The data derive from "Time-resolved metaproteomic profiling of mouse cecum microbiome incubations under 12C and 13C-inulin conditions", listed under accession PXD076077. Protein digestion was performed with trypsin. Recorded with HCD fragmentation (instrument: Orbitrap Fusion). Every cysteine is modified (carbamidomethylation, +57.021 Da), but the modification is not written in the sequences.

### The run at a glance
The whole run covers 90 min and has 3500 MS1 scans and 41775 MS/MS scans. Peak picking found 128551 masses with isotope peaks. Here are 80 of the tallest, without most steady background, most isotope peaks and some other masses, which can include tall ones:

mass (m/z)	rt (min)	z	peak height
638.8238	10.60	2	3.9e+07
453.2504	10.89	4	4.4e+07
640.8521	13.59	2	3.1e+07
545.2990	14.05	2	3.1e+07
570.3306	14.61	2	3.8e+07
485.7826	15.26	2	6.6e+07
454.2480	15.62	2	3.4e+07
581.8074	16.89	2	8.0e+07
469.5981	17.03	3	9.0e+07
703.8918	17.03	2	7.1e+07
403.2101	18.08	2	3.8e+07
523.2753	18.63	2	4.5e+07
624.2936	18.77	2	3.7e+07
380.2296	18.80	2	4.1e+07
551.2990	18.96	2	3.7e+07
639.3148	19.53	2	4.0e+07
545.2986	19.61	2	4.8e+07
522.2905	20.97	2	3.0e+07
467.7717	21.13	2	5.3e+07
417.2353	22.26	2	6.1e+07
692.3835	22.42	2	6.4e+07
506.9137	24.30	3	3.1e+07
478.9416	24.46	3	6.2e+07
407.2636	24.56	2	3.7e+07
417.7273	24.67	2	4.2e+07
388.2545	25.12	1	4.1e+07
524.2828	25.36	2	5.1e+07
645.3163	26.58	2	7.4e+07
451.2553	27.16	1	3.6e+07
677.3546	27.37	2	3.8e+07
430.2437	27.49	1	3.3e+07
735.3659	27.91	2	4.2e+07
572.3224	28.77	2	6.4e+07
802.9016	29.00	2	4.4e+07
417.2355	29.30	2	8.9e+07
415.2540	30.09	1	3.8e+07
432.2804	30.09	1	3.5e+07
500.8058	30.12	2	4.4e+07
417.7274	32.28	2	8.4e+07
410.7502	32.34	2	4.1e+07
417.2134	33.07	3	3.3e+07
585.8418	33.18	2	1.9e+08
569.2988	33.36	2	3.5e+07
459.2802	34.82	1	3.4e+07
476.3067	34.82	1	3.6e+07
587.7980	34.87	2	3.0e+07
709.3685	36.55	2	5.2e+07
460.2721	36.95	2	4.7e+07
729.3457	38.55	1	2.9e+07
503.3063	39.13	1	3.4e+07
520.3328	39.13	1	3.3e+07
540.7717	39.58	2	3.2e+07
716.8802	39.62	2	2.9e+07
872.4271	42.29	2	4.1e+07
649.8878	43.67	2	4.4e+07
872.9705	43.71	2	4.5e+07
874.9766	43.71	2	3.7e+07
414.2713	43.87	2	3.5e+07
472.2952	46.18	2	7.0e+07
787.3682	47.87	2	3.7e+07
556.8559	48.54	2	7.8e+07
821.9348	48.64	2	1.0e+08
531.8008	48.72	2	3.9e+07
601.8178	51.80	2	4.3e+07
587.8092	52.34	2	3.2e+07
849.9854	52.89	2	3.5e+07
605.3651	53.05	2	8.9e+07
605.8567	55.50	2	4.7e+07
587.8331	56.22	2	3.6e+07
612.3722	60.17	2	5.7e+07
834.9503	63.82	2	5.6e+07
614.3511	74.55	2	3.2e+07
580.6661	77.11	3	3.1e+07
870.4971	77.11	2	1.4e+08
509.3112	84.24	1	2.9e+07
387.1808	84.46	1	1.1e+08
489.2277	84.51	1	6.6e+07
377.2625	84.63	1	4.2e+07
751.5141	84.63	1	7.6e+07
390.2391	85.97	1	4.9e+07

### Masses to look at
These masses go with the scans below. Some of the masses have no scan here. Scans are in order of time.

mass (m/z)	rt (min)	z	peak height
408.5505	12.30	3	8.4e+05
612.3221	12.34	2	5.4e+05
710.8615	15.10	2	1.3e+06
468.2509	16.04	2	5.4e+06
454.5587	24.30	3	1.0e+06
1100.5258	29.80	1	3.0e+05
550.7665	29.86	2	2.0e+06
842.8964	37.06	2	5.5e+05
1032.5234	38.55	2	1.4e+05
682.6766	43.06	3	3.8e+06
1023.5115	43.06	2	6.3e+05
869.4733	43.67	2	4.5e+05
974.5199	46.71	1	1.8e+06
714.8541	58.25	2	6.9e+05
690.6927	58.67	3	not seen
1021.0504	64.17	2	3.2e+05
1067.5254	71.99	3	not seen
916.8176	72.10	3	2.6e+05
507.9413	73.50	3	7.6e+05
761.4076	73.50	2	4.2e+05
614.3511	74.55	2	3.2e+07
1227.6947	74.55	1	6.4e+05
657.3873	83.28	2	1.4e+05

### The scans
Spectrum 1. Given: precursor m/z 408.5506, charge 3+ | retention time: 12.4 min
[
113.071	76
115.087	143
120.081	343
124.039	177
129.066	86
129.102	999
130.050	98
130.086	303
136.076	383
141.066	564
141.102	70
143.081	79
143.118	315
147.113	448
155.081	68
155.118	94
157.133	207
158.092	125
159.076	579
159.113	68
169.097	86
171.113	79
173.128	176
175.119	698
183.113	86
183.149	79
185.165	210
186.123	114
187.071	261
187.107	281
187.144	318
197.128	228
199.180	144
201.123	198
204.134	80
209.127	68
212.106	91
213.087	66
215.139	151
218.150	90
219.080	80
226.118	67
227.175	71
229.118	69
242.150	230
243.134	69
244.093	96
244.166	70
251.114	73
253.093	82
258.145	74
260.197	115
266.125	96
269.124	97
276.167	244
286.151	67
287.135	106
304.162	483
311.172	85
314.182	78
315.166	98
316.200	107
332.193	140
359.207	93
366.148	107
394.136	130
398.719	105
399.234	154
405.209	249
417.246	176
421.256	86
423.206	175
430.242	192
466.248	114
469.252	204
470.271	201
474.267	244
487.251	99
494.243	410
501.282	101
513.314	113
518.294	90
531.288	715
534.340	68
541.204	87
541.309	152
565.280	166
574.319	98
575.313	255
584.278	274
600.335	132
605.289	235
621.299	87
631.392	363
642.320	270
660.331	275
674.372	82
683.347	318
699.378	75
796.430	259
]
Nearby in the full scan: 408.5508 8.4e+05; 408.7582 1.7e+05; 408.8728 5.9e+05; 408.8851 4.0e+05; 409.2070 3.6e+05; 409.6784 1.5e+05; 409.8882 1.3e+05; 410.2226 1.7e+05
Match: GEGAILVDHQGK
ID confidence: very high, 99%
Interpreted peaks:
147.11,y1
204.13,y2
332.19,y3
469.25,y4
584.28,y5
683.35,y6
796.43,y7
398.72,y7++
187.07,b2
244.09,b3
129.10,y1-H2O
130.09,y1-NH3
186.12,y2-H2O
187.11,y2-NH3
314.18,y3-H2O
315.17,y3-NH3
159.08,a2

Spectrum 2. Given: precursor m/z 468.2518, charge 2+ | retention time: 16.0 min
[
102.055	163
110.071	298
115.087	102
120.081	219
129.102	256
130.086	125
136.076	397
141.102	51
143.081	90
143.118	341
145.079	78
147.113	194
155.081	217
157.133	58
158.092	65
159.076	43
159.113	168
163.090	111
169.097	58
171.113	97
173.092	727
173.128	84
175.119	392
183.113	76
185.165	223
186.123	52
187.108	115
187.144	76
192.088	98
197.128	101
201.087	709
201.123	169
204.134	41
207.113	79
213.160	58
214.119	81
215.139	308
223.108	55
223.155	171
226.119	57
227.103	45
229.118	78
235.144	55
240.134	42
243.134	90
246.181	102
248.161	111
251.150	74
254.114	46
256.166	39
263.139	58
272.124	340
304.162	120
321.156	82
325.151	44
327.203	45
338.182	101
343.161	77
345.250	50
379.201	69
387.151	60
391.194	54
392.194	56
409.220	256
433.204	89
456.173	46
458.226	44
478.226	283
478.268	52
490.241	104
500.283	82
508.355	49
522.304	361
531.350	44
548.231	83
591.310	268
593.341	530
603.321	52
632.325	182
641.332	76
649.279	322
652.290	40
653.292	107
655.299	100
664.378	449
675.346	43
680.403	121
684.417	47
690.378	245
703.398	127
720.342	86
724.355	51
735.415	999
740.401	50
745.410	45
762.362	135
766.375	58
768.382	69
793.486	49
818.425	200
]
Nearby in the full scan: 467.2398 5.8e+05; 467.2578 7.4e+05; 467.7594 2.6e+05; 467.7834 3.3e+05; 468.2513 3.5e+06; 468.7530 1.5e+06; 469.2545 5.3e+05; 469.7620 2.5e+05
Match: [+42.0106]-AASAALFSR
ID confidence: moderate, 70%
Interpreted peaks:
175.12,y1
409.22,y3
522.30,y4
593.34,y5
664.38,y6
272.12,b3
343.16,b4
158.09,y1-NH3
392.19,y3-NH3
254.11,b3-H2O
325.15,b4-H2O
120.08,imm(F)

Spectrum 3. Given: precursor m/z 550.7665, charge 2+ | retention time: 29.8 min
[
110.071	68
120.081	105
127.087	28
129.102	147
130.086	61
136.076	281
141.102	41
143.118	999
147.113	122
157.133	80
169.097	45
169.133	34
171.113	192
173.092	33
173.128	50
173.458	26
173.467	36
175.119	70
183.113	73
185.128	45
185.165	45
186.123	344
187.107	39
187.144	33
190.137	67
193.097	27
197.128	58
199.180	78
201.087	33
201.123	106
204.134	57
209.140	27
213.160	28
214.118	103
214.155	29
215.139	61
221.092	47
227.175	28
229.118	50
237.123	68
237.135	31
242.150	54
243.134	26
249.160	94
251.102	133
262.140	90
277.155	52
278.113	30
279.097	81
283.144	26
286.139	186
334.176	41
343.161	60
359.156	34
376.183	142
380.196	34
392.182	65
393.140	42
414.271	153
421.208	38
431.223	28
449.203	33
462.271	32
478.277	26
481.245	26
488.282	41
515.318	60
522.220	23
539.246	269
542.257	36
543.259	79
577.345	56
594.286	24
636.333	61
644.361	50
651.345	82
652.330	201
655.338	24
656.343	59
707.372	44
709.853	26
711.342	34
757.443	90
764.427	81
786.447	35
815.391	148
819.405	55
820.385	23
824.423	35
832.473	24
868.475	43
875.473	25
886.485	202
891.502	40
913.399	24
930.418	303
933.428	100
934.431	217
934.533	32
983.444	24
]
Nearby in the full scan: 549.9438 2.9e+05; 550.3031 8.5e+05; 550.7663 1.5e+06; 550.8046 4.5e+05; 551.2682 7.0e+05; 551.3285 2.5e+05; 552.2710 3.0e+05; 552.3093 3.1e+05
Match: GIDYIYNDK
ID confidence: very high, 99%
Interpreted peaks:
147.11,y1
262.14,y2
376.18,y3
539.25,y4
652.33,y5
815.39,y6
930.42,y7
171.11,b2
286.14,b3
449.20,b4
129.10,y1-H2O
130.09,y1-NH3
359.16,y3-NH3
522.22,y4-NH3
913.40,y7-NH3
143.12,a2
421.21,a4
542.26,p-NH3++
392.18,int(IDY)
393.14,int(YND)
136.08,imm(Y)

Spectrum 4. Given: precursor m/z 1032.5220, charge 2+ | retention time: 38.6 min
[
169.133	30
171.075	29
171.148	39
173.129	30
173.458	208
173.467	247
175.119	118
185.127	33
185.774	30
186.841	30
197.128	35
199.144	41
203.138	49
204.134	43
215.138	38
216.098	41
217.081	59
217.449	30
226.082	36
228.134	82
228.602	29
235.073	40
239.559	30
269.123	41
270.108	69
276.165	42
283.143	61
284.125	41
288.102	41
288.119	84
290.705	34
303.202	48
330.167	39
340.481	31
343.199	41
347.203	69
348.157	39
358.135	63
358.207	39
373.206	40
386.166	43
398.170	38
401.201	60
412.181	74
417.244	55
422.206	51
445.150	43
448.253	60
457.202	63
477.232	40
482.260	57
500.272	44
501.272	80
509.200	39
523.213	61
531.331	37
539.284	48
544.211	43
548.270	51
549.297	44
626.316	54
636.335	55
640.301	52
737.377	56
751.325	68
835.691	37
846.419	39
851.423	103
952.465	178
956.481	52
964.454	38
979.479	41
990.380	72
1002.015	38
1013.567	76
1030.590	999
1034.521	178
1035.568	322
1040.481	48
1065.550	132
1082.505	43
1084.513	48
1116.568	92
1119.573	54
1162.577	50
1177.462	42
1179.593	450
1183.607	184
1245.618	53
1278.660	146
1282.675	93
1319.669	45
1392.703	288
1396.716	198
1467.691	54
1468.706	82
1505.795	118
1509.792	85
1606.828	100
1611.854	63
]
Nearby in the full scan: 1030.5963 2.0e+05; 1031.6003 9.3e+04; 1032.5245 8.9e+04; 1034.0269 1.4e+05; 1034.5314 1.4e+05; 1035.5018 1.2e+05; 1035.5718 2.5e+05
Match: VGDNATLNVNLTNTSTTATR via the M+1 peak
ID confidence: very high, 99%
Interpreted peaks:
175.12,y1
276.17,y2
347.20,y3
448.25,y4
549.30,y5
636.34,y6
737.38,y7
851.42,y8
952.47,y9
1065.55,y10
1179.59,y11
1278.66,y12
1392.70,y13
1505.80,y14
1606.83,y15
386.17,b4
457.20,b5
358.14,int(GDNA)

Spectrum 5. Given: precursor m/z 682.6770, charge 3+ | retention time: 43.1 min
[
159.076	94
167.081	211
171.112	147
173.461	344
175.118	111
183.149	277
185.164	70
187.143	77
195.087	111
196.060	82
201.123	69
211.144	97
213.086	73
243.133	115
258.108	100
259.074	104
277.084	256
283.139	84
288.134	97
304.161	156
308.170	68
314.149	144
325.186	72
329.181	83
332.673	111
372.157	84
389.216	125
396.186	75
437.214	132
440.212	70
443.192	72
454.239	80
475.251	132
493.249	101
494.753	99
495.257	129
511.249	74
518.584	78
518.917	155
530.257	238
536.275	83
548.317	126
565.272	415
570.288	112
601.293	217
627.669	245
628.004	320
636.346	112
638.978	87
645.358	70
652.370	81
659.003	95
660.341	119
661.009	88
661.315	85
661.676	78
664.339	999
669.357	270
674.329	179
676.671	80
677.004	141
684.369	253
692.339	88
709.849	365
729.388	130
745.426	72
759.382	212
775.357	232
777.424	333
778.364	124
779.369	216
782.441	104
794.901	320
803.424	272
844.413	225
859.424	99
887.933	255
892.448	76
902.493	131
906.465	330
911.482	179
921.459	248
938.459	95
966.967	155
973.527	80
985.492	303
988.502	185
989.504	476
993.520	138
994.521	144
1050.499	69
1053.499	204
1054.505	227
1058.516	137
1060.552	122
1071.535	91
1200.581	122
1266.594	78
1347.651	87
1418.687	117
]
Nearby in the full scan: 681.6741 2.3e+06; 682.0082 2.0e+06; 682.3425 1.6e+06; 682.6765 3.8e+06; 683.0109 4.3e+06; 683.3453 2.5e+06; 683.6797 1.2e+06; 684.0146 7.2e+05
Match: LGTGEAVAFENIDKAPEER
ID confidence: very high, 99%
Interpreted peaks:
175.12,y1
304.16,y2
530.26,y4
601.29,y5
729.39,y6
844.41,y7
1071.54,y9
536.28,y9++
1200.58,y10
1347.65,y11
674.33,y11++
1418.69,y12
709.85,y12++
759.38,y13++
794.90,y14++
859.42,y15++
887.93,y16++
938.46,y17++
966.97,y18++
171.11,b2
329.18,b4
1054.51,y9-NH3
440.21,b5-H2O
511.25,b6-H2O
676.67,p-H2O+++
677.00,p-NH3+++
258.11,int(GEA)
389.22,int(AVAF)

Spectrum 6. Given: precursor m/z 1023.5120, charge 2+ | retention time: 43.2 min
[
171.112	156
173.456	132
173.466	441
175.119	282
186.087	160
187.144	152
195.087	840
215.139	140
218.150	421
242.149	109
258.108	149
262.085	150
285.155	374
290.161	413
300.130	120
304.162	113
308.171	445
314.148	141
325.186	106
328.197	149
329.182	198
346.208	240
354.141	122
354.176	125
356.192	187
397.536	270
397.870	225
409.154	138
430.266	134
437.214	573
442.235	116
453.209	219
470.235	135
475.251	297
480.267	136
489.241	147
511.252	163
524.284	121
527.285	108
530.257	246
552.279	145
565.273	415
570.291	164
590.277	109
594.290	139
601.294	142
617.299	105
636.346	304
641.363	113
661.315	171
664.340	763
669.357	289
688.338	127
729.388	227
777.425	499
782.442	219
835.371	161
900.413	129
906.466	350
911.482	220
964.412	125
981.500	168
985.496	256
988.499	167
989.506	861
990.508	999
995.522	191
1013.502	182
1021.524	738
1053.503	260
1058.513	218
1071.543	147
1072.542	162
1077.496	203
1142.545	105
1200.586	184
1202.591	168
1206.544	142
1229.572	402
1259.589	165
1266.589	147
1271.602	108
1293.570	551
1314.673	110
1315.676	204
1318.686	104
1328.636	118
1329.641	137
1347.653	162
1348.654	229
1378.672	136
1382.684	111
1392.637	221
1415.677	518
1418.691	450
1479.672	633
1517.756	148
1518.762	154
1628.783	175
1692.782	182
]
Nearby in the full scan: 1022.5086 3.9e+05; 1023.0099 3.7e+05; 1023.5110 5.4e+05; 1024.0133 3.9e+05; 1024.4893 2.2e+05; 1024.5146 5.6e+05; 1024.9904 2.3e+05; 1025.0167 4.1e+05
The same neutral mass as scan 5, at another charge and at about the same time. Recurring here: that scan's y2, y4, y5, y6, y9, y10, y11 and y12.
Match: LGTGEAVAFENIDKAPEER
ID confidence: high, 90%
Interpreted peaks:
175.12,y1
304.16,y2
530.26,y4
601.29,y5
729.39,y6
1071.54,y9
1200.59,y10
1347.65,y11
1418.69,y12
1517.76,y13
171.11,b2
329.18,b4
1329.64,y11-H2O
511.25,b6-H2O
1072.54,y9 isotope
1348.65,y11 isotope
1518.76,y13 isotope

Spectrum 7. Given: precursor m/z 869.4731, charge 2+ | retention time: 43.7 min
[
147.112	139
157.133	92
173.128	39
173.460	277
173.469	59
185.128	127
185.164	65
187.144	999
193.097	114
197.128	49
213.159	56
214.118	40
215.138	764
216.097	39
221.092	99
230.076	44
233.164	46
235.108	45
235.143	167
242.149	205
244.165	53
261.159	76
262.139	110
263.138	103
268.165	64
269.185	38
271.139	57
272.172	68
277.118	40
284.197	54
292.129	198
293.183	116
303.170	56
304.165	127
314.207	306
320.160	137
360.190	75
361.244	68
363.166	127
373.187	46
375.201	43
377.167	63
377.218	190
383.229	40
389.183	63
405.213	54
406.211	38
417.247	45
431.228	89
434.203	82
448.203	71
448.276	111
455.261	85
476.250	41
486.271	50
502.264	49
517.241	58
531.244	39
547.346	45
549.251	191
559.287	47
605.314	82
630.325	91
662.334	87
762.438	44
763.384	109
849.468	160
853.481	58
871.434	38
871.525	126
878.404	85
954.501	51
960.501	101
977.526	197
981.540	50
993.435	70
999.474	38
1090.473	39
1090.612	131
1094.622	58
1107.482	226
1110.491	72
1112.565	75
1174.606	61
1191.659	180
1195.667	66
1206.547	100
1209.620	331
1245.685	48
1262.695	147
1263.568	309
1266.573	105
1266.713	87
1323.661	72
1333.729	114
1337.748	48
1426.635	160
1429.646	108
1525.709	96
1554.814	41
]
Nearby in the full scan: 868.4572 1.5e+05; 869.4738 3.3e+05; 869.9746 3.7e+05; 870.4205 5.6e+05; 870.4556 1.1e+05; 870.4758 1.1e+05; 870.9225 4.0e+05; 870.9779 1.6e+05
Match: LAGYAATIQSTNVSTLK
ID confidence: very high, 99%
Interpreted peaks:
147.11,y1
361.24,y3
448.28,y4
547.35,y5
762.44,y7
849.47,y8
977.53,y9
1090.61,y10
1191.66,y11
1262.70,y12
1333.73,y13
185.13,b2
242.15,b3
405.21,b4
476.25,b5
960.50,y9-NH3
630.33,b7-H2O
157.13,a2
377.22,a4

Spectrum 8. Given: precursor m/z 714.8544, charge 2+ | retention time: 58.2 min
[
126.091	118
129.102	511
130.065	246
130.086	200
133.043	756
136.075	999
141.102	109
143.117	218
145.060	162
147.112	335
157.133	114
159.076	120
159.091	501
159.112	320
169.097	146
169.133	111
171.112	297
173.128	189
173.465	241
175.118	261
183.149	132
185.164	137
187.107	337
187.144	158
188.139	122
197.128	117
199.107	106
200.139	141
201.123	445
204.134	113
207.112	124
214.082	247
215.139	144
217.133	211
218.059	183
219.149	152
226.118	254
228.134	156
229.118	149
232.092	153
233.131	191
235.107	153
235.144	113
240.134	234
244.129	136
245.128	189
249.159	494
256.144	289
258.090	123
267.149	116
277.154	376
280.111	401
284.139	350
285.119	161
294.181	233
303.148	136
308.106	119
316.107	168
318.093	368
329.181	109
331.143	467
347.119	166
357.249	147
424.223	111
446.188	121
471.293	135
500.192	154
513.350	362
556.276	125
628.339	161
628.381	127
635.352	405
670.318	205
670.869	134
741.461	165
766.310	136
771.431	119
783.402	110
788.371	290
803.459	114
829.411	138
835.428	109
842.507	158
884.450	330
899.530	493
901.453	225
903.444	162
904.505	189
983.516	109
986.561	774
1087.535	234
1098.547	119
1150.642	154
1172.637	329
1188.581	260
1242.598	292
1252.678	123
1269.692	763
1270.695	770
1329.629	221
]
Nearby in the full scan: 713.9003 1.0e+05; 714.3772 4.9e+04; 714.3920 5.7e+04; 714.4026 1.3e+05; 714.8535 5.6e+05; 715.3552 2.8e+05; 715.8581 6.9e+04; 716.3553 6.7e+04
Match: VSGSDVTLNFDKF
ID confidence: high, 90%
Interpreted peaks:
294.18,y2
556.28,y4
670.32,y5
783.40,y6
884.45,y7
983.52,y8
1098.55,y9
1242.60,y11
1329.63,y12
187.11,b2
244.13,b3
446.19,b5
277.15,y2-NH3
169.10,b2-H2O
226.12,b3-H2O
159.11,a2

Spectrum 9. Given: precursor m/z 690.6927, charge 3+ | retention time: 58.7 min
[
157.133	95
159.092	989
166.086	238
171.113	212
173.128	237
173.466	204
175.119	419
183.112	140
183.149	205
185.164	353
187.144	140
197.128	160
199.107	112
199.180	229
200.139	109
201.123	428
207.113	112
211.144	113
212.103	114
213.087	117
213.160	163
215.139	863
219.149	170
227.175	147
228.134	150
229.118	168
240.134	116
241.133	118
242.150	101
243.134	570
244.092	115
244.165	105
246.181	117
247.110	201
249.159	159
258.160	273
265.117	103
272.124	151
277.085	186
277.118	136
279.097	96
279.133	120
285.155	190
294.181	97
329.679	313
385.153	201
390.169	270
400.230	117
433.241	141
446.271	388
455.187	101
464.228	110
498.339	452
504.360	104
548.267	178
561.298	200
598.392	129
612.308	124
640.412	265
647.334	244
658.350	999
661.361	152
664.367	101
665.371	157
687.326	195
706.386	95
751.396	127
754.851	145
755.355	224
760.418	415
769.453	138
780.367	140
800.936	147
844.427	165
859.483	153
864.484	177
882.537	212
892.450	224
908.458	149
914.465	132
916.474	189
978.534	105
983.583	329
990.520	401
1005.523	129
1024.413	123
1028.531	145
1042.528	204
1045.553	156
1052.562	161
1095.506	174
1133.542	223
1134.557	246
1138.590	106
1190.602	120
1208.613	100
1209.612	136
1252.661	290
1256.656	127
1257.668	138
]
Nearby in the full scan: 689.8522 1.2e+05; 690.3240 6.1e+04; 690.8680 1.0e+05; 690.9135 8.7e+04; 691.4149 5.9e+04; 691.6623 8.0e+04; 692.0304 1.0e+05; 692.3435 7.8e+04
Match: LEENGFKPLPTWPDAISR
ID confidence: high, 90%
Interpreted peaks:
175.12,y1
446.27,y4
561.30,y5
658.35,y6
329.68,y6++
844.43,y7
1042.53,y9
1252.66,y11
914.47,y16++
243.13,b2
1028.53,b9
1138.59,y10-NH3
1209.61,b11-NH3
215.14,a2
159.09,imm(W)

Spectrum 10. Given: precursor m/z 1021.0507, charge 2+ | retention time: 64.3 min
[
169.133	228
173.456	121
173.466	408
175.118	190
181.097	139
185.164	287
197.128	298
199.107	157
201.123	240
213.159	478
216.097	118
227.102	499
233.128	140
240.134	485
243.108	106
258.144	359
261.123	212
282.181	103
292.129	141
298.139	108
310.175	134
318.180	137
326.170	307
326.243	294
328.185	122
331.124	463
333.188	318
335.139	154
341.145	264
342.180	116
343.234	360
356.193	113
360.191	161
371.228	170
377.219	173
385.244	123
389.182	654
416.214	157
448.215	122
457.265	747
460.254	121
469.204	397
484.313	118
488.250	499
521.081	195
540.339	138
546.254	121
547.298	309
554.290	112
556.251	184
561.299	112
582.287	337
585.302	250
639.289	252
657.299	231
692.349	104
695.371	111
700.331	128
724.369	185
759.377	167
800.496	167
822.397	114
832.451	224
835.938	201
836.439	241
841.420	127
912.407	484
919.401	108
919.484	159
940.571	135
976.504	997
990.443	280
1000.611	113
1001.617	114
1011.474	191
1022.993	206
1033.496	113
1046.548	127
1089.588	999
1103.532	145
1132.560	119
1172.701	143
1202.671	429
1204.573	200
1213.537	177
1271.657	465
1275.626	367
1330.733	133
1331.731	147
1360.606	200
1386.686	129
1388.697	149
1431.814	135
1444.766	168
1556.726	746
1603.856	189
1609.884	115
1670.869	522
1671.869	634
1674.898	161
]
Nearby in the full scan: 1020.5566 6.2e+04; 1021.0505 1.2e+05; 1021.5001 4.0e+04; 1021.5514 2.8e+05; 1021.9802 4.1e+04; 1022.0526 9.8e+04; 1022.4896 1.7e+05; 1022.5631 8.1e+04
Match: not identified

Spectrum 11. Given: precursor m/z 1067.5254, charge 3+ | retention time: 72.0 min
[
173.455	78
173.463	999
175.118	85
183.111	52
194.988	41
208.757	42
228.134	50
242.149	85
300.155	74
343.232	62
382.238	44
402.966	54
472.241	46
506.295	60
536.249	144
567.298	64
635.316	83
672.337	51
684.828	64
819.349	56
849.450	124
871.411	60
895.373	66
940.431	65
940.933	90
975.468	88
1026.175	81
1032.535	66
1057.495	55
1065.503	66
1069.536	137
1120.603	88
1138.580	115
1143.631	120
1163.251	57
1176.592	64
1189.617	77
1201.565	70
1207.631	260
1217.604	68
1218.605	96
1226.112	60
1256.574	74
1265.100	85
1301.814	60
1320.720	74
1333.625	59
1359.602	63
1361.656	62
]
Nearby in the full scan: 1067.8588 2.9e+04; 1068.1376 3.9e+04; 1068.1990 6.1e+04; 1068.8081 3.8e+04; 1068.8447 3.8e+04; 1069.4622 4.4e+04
Match: AVGESVQKPWEYYN[+0.9840]NNISGTLTLVDVM[+15.9949]R
ID confidence: low, 40%
Other possibilities: AVGESVQKPWEYYNNN[+0.9840]ISGTLTLVDVM[+15.9949]R, very low, 25%; AVGESVQKPWEYYNN[+0.9840]NISGTLTLVDVM[+15.9949]R, very low, 25%
Interpreted peaks, assuming the first:
175.12,y1
536.25,y4
635.32,y5
849.45,y7
1120.60,y10
1207.63,y11
1320.72,y12
1201.57,y20++
228.13,b3
940.93,b16++
1143.63,y11-CH4SO
1189.62,y11-H2O

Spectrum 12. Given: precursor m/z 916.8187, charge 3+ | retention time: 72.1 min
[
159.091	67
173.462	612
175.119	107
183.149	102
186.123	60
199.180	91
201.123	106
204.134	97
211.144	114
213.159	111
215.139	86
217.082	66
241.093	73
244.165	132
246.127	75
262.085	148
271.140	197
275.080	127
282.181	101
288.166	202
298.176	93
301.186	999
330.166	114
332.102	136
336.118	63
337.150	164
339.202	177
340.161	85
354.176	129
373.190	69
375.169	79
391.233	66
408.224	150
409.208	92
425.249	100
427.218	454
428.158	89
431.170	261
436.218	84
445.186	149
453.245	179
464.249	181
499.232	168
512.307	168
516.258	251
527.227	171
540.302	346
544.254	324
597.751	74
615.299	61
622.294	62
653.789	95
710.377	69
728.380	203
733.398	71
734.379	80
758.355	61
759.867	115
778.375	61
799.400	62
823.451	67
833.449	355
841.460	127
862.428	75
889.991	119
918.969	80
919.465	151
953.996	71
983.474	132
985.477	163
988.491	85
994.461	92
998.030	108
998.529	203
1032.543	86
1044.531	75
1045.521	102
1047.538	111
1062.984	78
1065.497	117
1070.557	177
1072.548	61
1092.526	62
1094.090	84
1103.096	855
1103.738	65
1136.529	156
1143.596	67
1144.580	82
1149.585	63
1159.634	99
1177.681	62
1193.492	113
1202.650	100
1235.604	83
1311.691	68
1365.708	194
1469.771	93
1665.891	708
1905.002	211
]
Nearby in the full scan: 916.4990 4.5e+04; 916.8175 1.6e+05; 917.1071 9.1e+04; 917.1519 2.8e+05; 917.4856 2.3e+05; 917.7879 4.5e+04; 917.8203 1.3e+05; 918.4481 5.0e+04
Match: no confident match

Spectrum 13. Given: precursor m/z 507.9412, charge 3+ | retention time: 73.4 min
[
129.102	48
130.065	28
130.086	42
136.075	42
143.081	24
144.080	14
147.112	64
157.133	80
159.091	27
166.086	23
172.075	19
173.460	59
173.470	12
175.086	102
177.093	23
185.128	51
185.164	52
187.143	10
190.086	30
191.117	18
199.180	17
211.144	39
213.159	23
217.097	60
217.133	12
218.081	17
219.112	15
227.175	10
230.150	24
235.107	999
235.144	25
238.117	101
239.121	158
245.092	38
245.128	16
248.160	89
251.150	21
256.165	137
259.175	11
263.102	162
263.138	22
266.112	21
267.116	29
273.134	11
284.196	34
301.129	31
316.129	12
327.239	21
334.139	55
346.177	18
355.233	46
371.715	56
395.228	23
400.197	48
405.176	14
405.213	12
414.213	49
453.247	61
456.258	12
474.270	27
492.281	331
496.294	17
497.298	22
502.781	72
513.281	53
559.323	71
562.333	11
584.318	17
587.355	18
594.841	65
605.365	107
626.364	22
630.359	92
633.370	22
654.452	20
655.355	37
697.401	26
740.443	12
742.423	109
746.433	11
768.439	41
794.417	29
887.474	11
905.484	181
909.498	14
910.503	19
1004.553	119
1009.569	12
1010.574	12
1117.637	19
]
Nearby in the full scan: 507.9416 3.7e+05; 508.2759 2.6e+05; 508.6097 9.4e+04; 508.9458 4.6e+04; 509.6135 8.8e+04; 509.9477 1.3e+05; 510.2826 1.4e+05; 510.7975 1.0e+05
Match: DFAAIVYHLPFTK
ID confidence: very high, 99%
Interpreted peaks:
147.11,y1
248.16,y2
395.23,y3
492.28,y4
605.37,y5
742.42,y6
371.72,y6++
905.48,y7
453.25,y7++
1004.55,y8
502.78,y8++
1117.64,y9
559.32,y9++
594.84,y10++
630.36,y11++
263.10,b2
334.14,b3
405.18,b4
129.10,y1-H2O
130.09,y1-NH3
230.15,y2-H2O
474.27,y4-H2O
587.36,y5-H2O
887.47,y7-H2O
245.09,b2-H2O
316.13,b3-H2O
235.11,a2
143.08,int(AA)
157.13,int(AI-CO)
185.13,int(AI)
185.16,int(IV-CO)
191.12,int(FA-CO)
211.14,int(LP)
213.16,int(IV)
217.13,int(PF-CO)
219.11,int(FA)
235.14,int(VY-CO)
245.13,int(PF)
251.15,int(HL)
256.17,int(AAI)
263.14,int(VY)
273.13,int(YH-CO)
284.20,int(AIV)
301.13,int(YH)
346.18,int(PFT)
355.23,int(AAIV)
400.20,int(VYH)
414.21,int(YHL)
513.28,int(IVYH)
136.08,imm(Y)

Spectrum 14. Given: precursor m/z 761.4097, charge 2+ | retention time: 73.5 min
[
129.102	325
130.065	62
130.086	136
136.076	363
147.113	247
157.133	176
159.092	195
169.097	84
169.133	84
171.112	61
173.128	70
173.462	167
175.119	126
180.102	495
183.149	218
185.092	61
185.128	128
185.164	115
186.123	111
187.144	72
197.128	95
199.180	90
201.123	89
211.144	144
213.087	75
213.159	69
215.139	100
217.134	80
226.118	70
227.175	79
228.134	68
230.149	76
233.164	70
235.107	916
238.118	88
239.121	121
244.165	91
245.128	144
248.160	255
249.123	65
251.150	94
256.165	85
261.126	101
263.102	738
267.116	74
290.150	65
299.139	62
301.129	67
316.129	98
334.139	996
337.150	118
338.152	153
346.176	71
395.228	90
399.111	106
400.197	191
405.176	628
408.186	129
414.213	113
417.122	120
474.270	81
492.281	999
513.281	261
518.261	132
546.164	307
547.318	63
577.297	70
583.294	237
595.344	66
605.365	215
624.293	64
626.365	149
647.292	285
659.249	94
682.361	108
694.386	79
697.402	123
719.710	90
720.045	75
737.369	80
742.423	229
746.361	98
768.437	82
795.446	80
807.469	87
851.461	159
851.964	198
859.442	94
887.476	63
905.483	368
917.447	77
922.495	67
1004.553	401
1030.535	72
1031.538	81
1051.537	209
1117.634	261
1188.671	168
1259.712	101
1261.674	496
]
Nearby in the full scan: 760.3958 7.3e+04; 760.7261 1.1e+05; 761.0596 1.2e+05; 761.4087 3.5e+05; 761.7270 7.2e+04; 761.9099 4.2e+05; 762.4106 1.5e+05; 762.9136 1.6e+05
The same neutral mass as scan 13, at another charge and at about the same time. The peaks in common include scan 13's y2, y3, y4, y5, y6, y7, y8 and y9.
Match: DFAAIVYHLPFTK
ID confidence: very high, 99%
Interpreted peaks:
147.11,y1
248.16,y2
395.23,y3
492.28,y4
605.37,y5
742.42,y6
905.48,y7
1004.55,y8
1117.63,y9
1188.67,y10
1259.71,y11
263.10,b2
334.14,b3
405.18,b4
518.26,b5
917.45,b8
1030.54,b9
129.10,y1-H2O
130.09,y1-NH3
230.15,y2-H2O
474.27,y4-H2O
887.48,y7-H2O
316.13,b3-H2O
235.11,a2
157.13,int(AI-CO)
183.15,int(LP-CO)
185.13,int(AI)
185.16,int(IV-CO)
211.14,int(LP)
213.16,int(IV)
217.13,int(PF-CO)
245.13,int(PF)
249.12,int(FT)
251.15,int(HL)
256.17,int(AAI)
290.15,int(FAA)
301.13,int(YH)
346.18,int(PFT)
400.20,int(VYH)
414.21,int(YHL)
513.28,int(IVYH)
136.08,imm(Y)
1031.54,b9 isotope

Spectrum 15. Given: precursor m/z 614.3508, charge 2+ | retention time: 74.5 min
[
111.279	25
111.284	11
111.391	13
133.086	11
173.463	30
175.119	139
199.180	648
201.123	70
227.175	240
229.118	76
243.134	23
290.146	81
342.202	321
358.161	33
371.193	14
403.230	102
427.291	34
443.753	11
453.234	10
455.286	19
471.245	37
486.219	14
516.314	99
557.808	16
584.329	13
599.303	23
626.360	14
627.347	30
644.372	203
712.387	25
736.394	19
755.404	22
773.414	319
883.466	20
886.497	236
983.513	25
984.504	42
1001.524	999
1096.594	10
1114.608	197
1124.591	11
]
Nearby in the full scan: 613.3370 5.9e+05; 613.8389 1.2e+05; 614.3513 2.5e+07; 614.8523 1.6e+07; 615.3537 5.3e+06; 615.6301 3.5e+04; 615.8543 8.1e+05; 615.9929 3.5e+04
Match: ILDLEQLLDR
ID confidence: very high, 99%
Interpreted peaks:
175.12,y1
290.15,y2
403.23,y3
516.31,y4
644.37,y5
773.41,y6
886.50,y7
443.75,y7++
1001.52,y8
1114.61,y9
557.81,y9++
227.18,b2
342.20,b3
455.29,b4
584.33,b5
712.39,b6
626.36,y5-H2O
627.35,y5-NH3
755.40,y6-H2O
983.51,y8-H2O
984.50,y8-NH3
1096.59,y9-H2O
199.18,a2
427.29,a4
201.12,int(LD-CO)
229.12,int(LD)
243.13,int(LE)
358.16,int(DLE)
371.19,int(LEQ)
471.25,int(LDLE)
486.22,int(DLEQ)

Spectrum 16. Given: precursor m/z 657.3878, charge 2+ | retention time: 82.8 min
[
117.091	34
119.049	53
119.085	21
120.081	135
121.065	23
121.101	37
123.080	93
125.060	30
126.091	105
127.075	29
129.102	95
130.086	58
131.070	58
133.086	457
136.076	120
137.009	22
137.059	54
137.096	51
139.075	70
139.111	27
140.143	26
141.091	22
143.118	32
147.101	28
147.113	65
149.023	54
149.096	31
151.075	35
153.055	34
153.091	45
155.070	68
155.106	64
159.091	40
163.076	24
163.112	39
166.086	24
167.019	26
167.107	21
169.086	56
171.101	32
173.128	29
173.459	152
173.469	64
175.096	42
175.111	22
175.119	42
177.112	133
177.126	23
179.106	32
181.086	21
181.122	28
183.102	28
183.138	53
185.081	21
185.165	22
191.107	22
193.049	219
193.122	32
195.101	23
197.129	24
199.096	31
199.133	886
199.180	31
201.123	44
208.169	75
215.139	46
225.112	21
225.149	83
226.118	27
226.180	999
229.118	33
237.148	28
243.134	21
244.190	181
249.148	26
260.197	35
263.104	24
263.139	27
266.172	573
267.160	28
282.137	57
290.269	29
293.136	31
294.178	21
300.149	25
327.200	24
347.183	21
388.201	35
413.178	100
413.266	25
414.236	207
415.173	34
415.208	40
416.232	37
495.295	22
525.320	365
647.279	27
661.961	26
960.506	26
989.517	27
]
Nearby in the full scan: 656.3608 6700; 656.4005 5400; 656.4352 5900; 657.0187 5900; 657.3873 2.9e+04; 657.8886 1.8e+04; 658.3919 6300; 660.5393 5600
Match: unassigned

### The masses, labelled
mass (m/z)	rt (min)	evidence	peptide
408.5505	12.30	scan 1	GEGAILVDHQGK
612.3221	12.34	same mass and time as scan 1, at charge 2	GEGAILVDHQGK
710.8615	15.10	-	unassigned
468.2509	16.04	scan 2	[+42.0106]-AASAALFSR (uncertain)
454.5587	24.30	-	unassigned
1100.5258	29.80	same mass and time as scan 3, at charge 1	GIDYIYNDK
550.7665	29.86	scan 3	GIDYIYNDK
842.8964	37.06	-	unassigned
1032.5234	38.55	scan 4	VGDNATLNVNLTNTSTTATR via the M+1 peak
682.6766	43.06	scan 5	LGTGEAVAFENIDKAPEER
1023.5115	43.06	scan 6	LGTGEAVAFENIDKAPEER
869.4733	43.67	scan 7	LAGYAATIQSTNVSTLK
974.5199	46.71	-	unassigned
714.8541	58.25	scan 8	VSGSDVTLNFDKF
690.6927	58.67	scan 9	LEENGFKPLPTWPDAISR
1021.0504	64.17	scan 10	unassigned
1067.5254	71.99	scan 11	AVGESVQKPWEYYN[+0.9840]NNISGTLTLVDVM[+15.9949]R (uncertain)
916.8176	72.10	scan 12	unassigned
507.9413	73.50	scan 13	DFAAIVYHLPFTK
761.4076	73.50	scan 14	DFAAIVYHLPFTK
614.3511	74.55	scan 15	ILDLEQLLDR
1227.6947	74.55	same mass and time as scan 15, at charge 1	ILDLEQLLDR
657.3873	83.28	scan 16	unassigned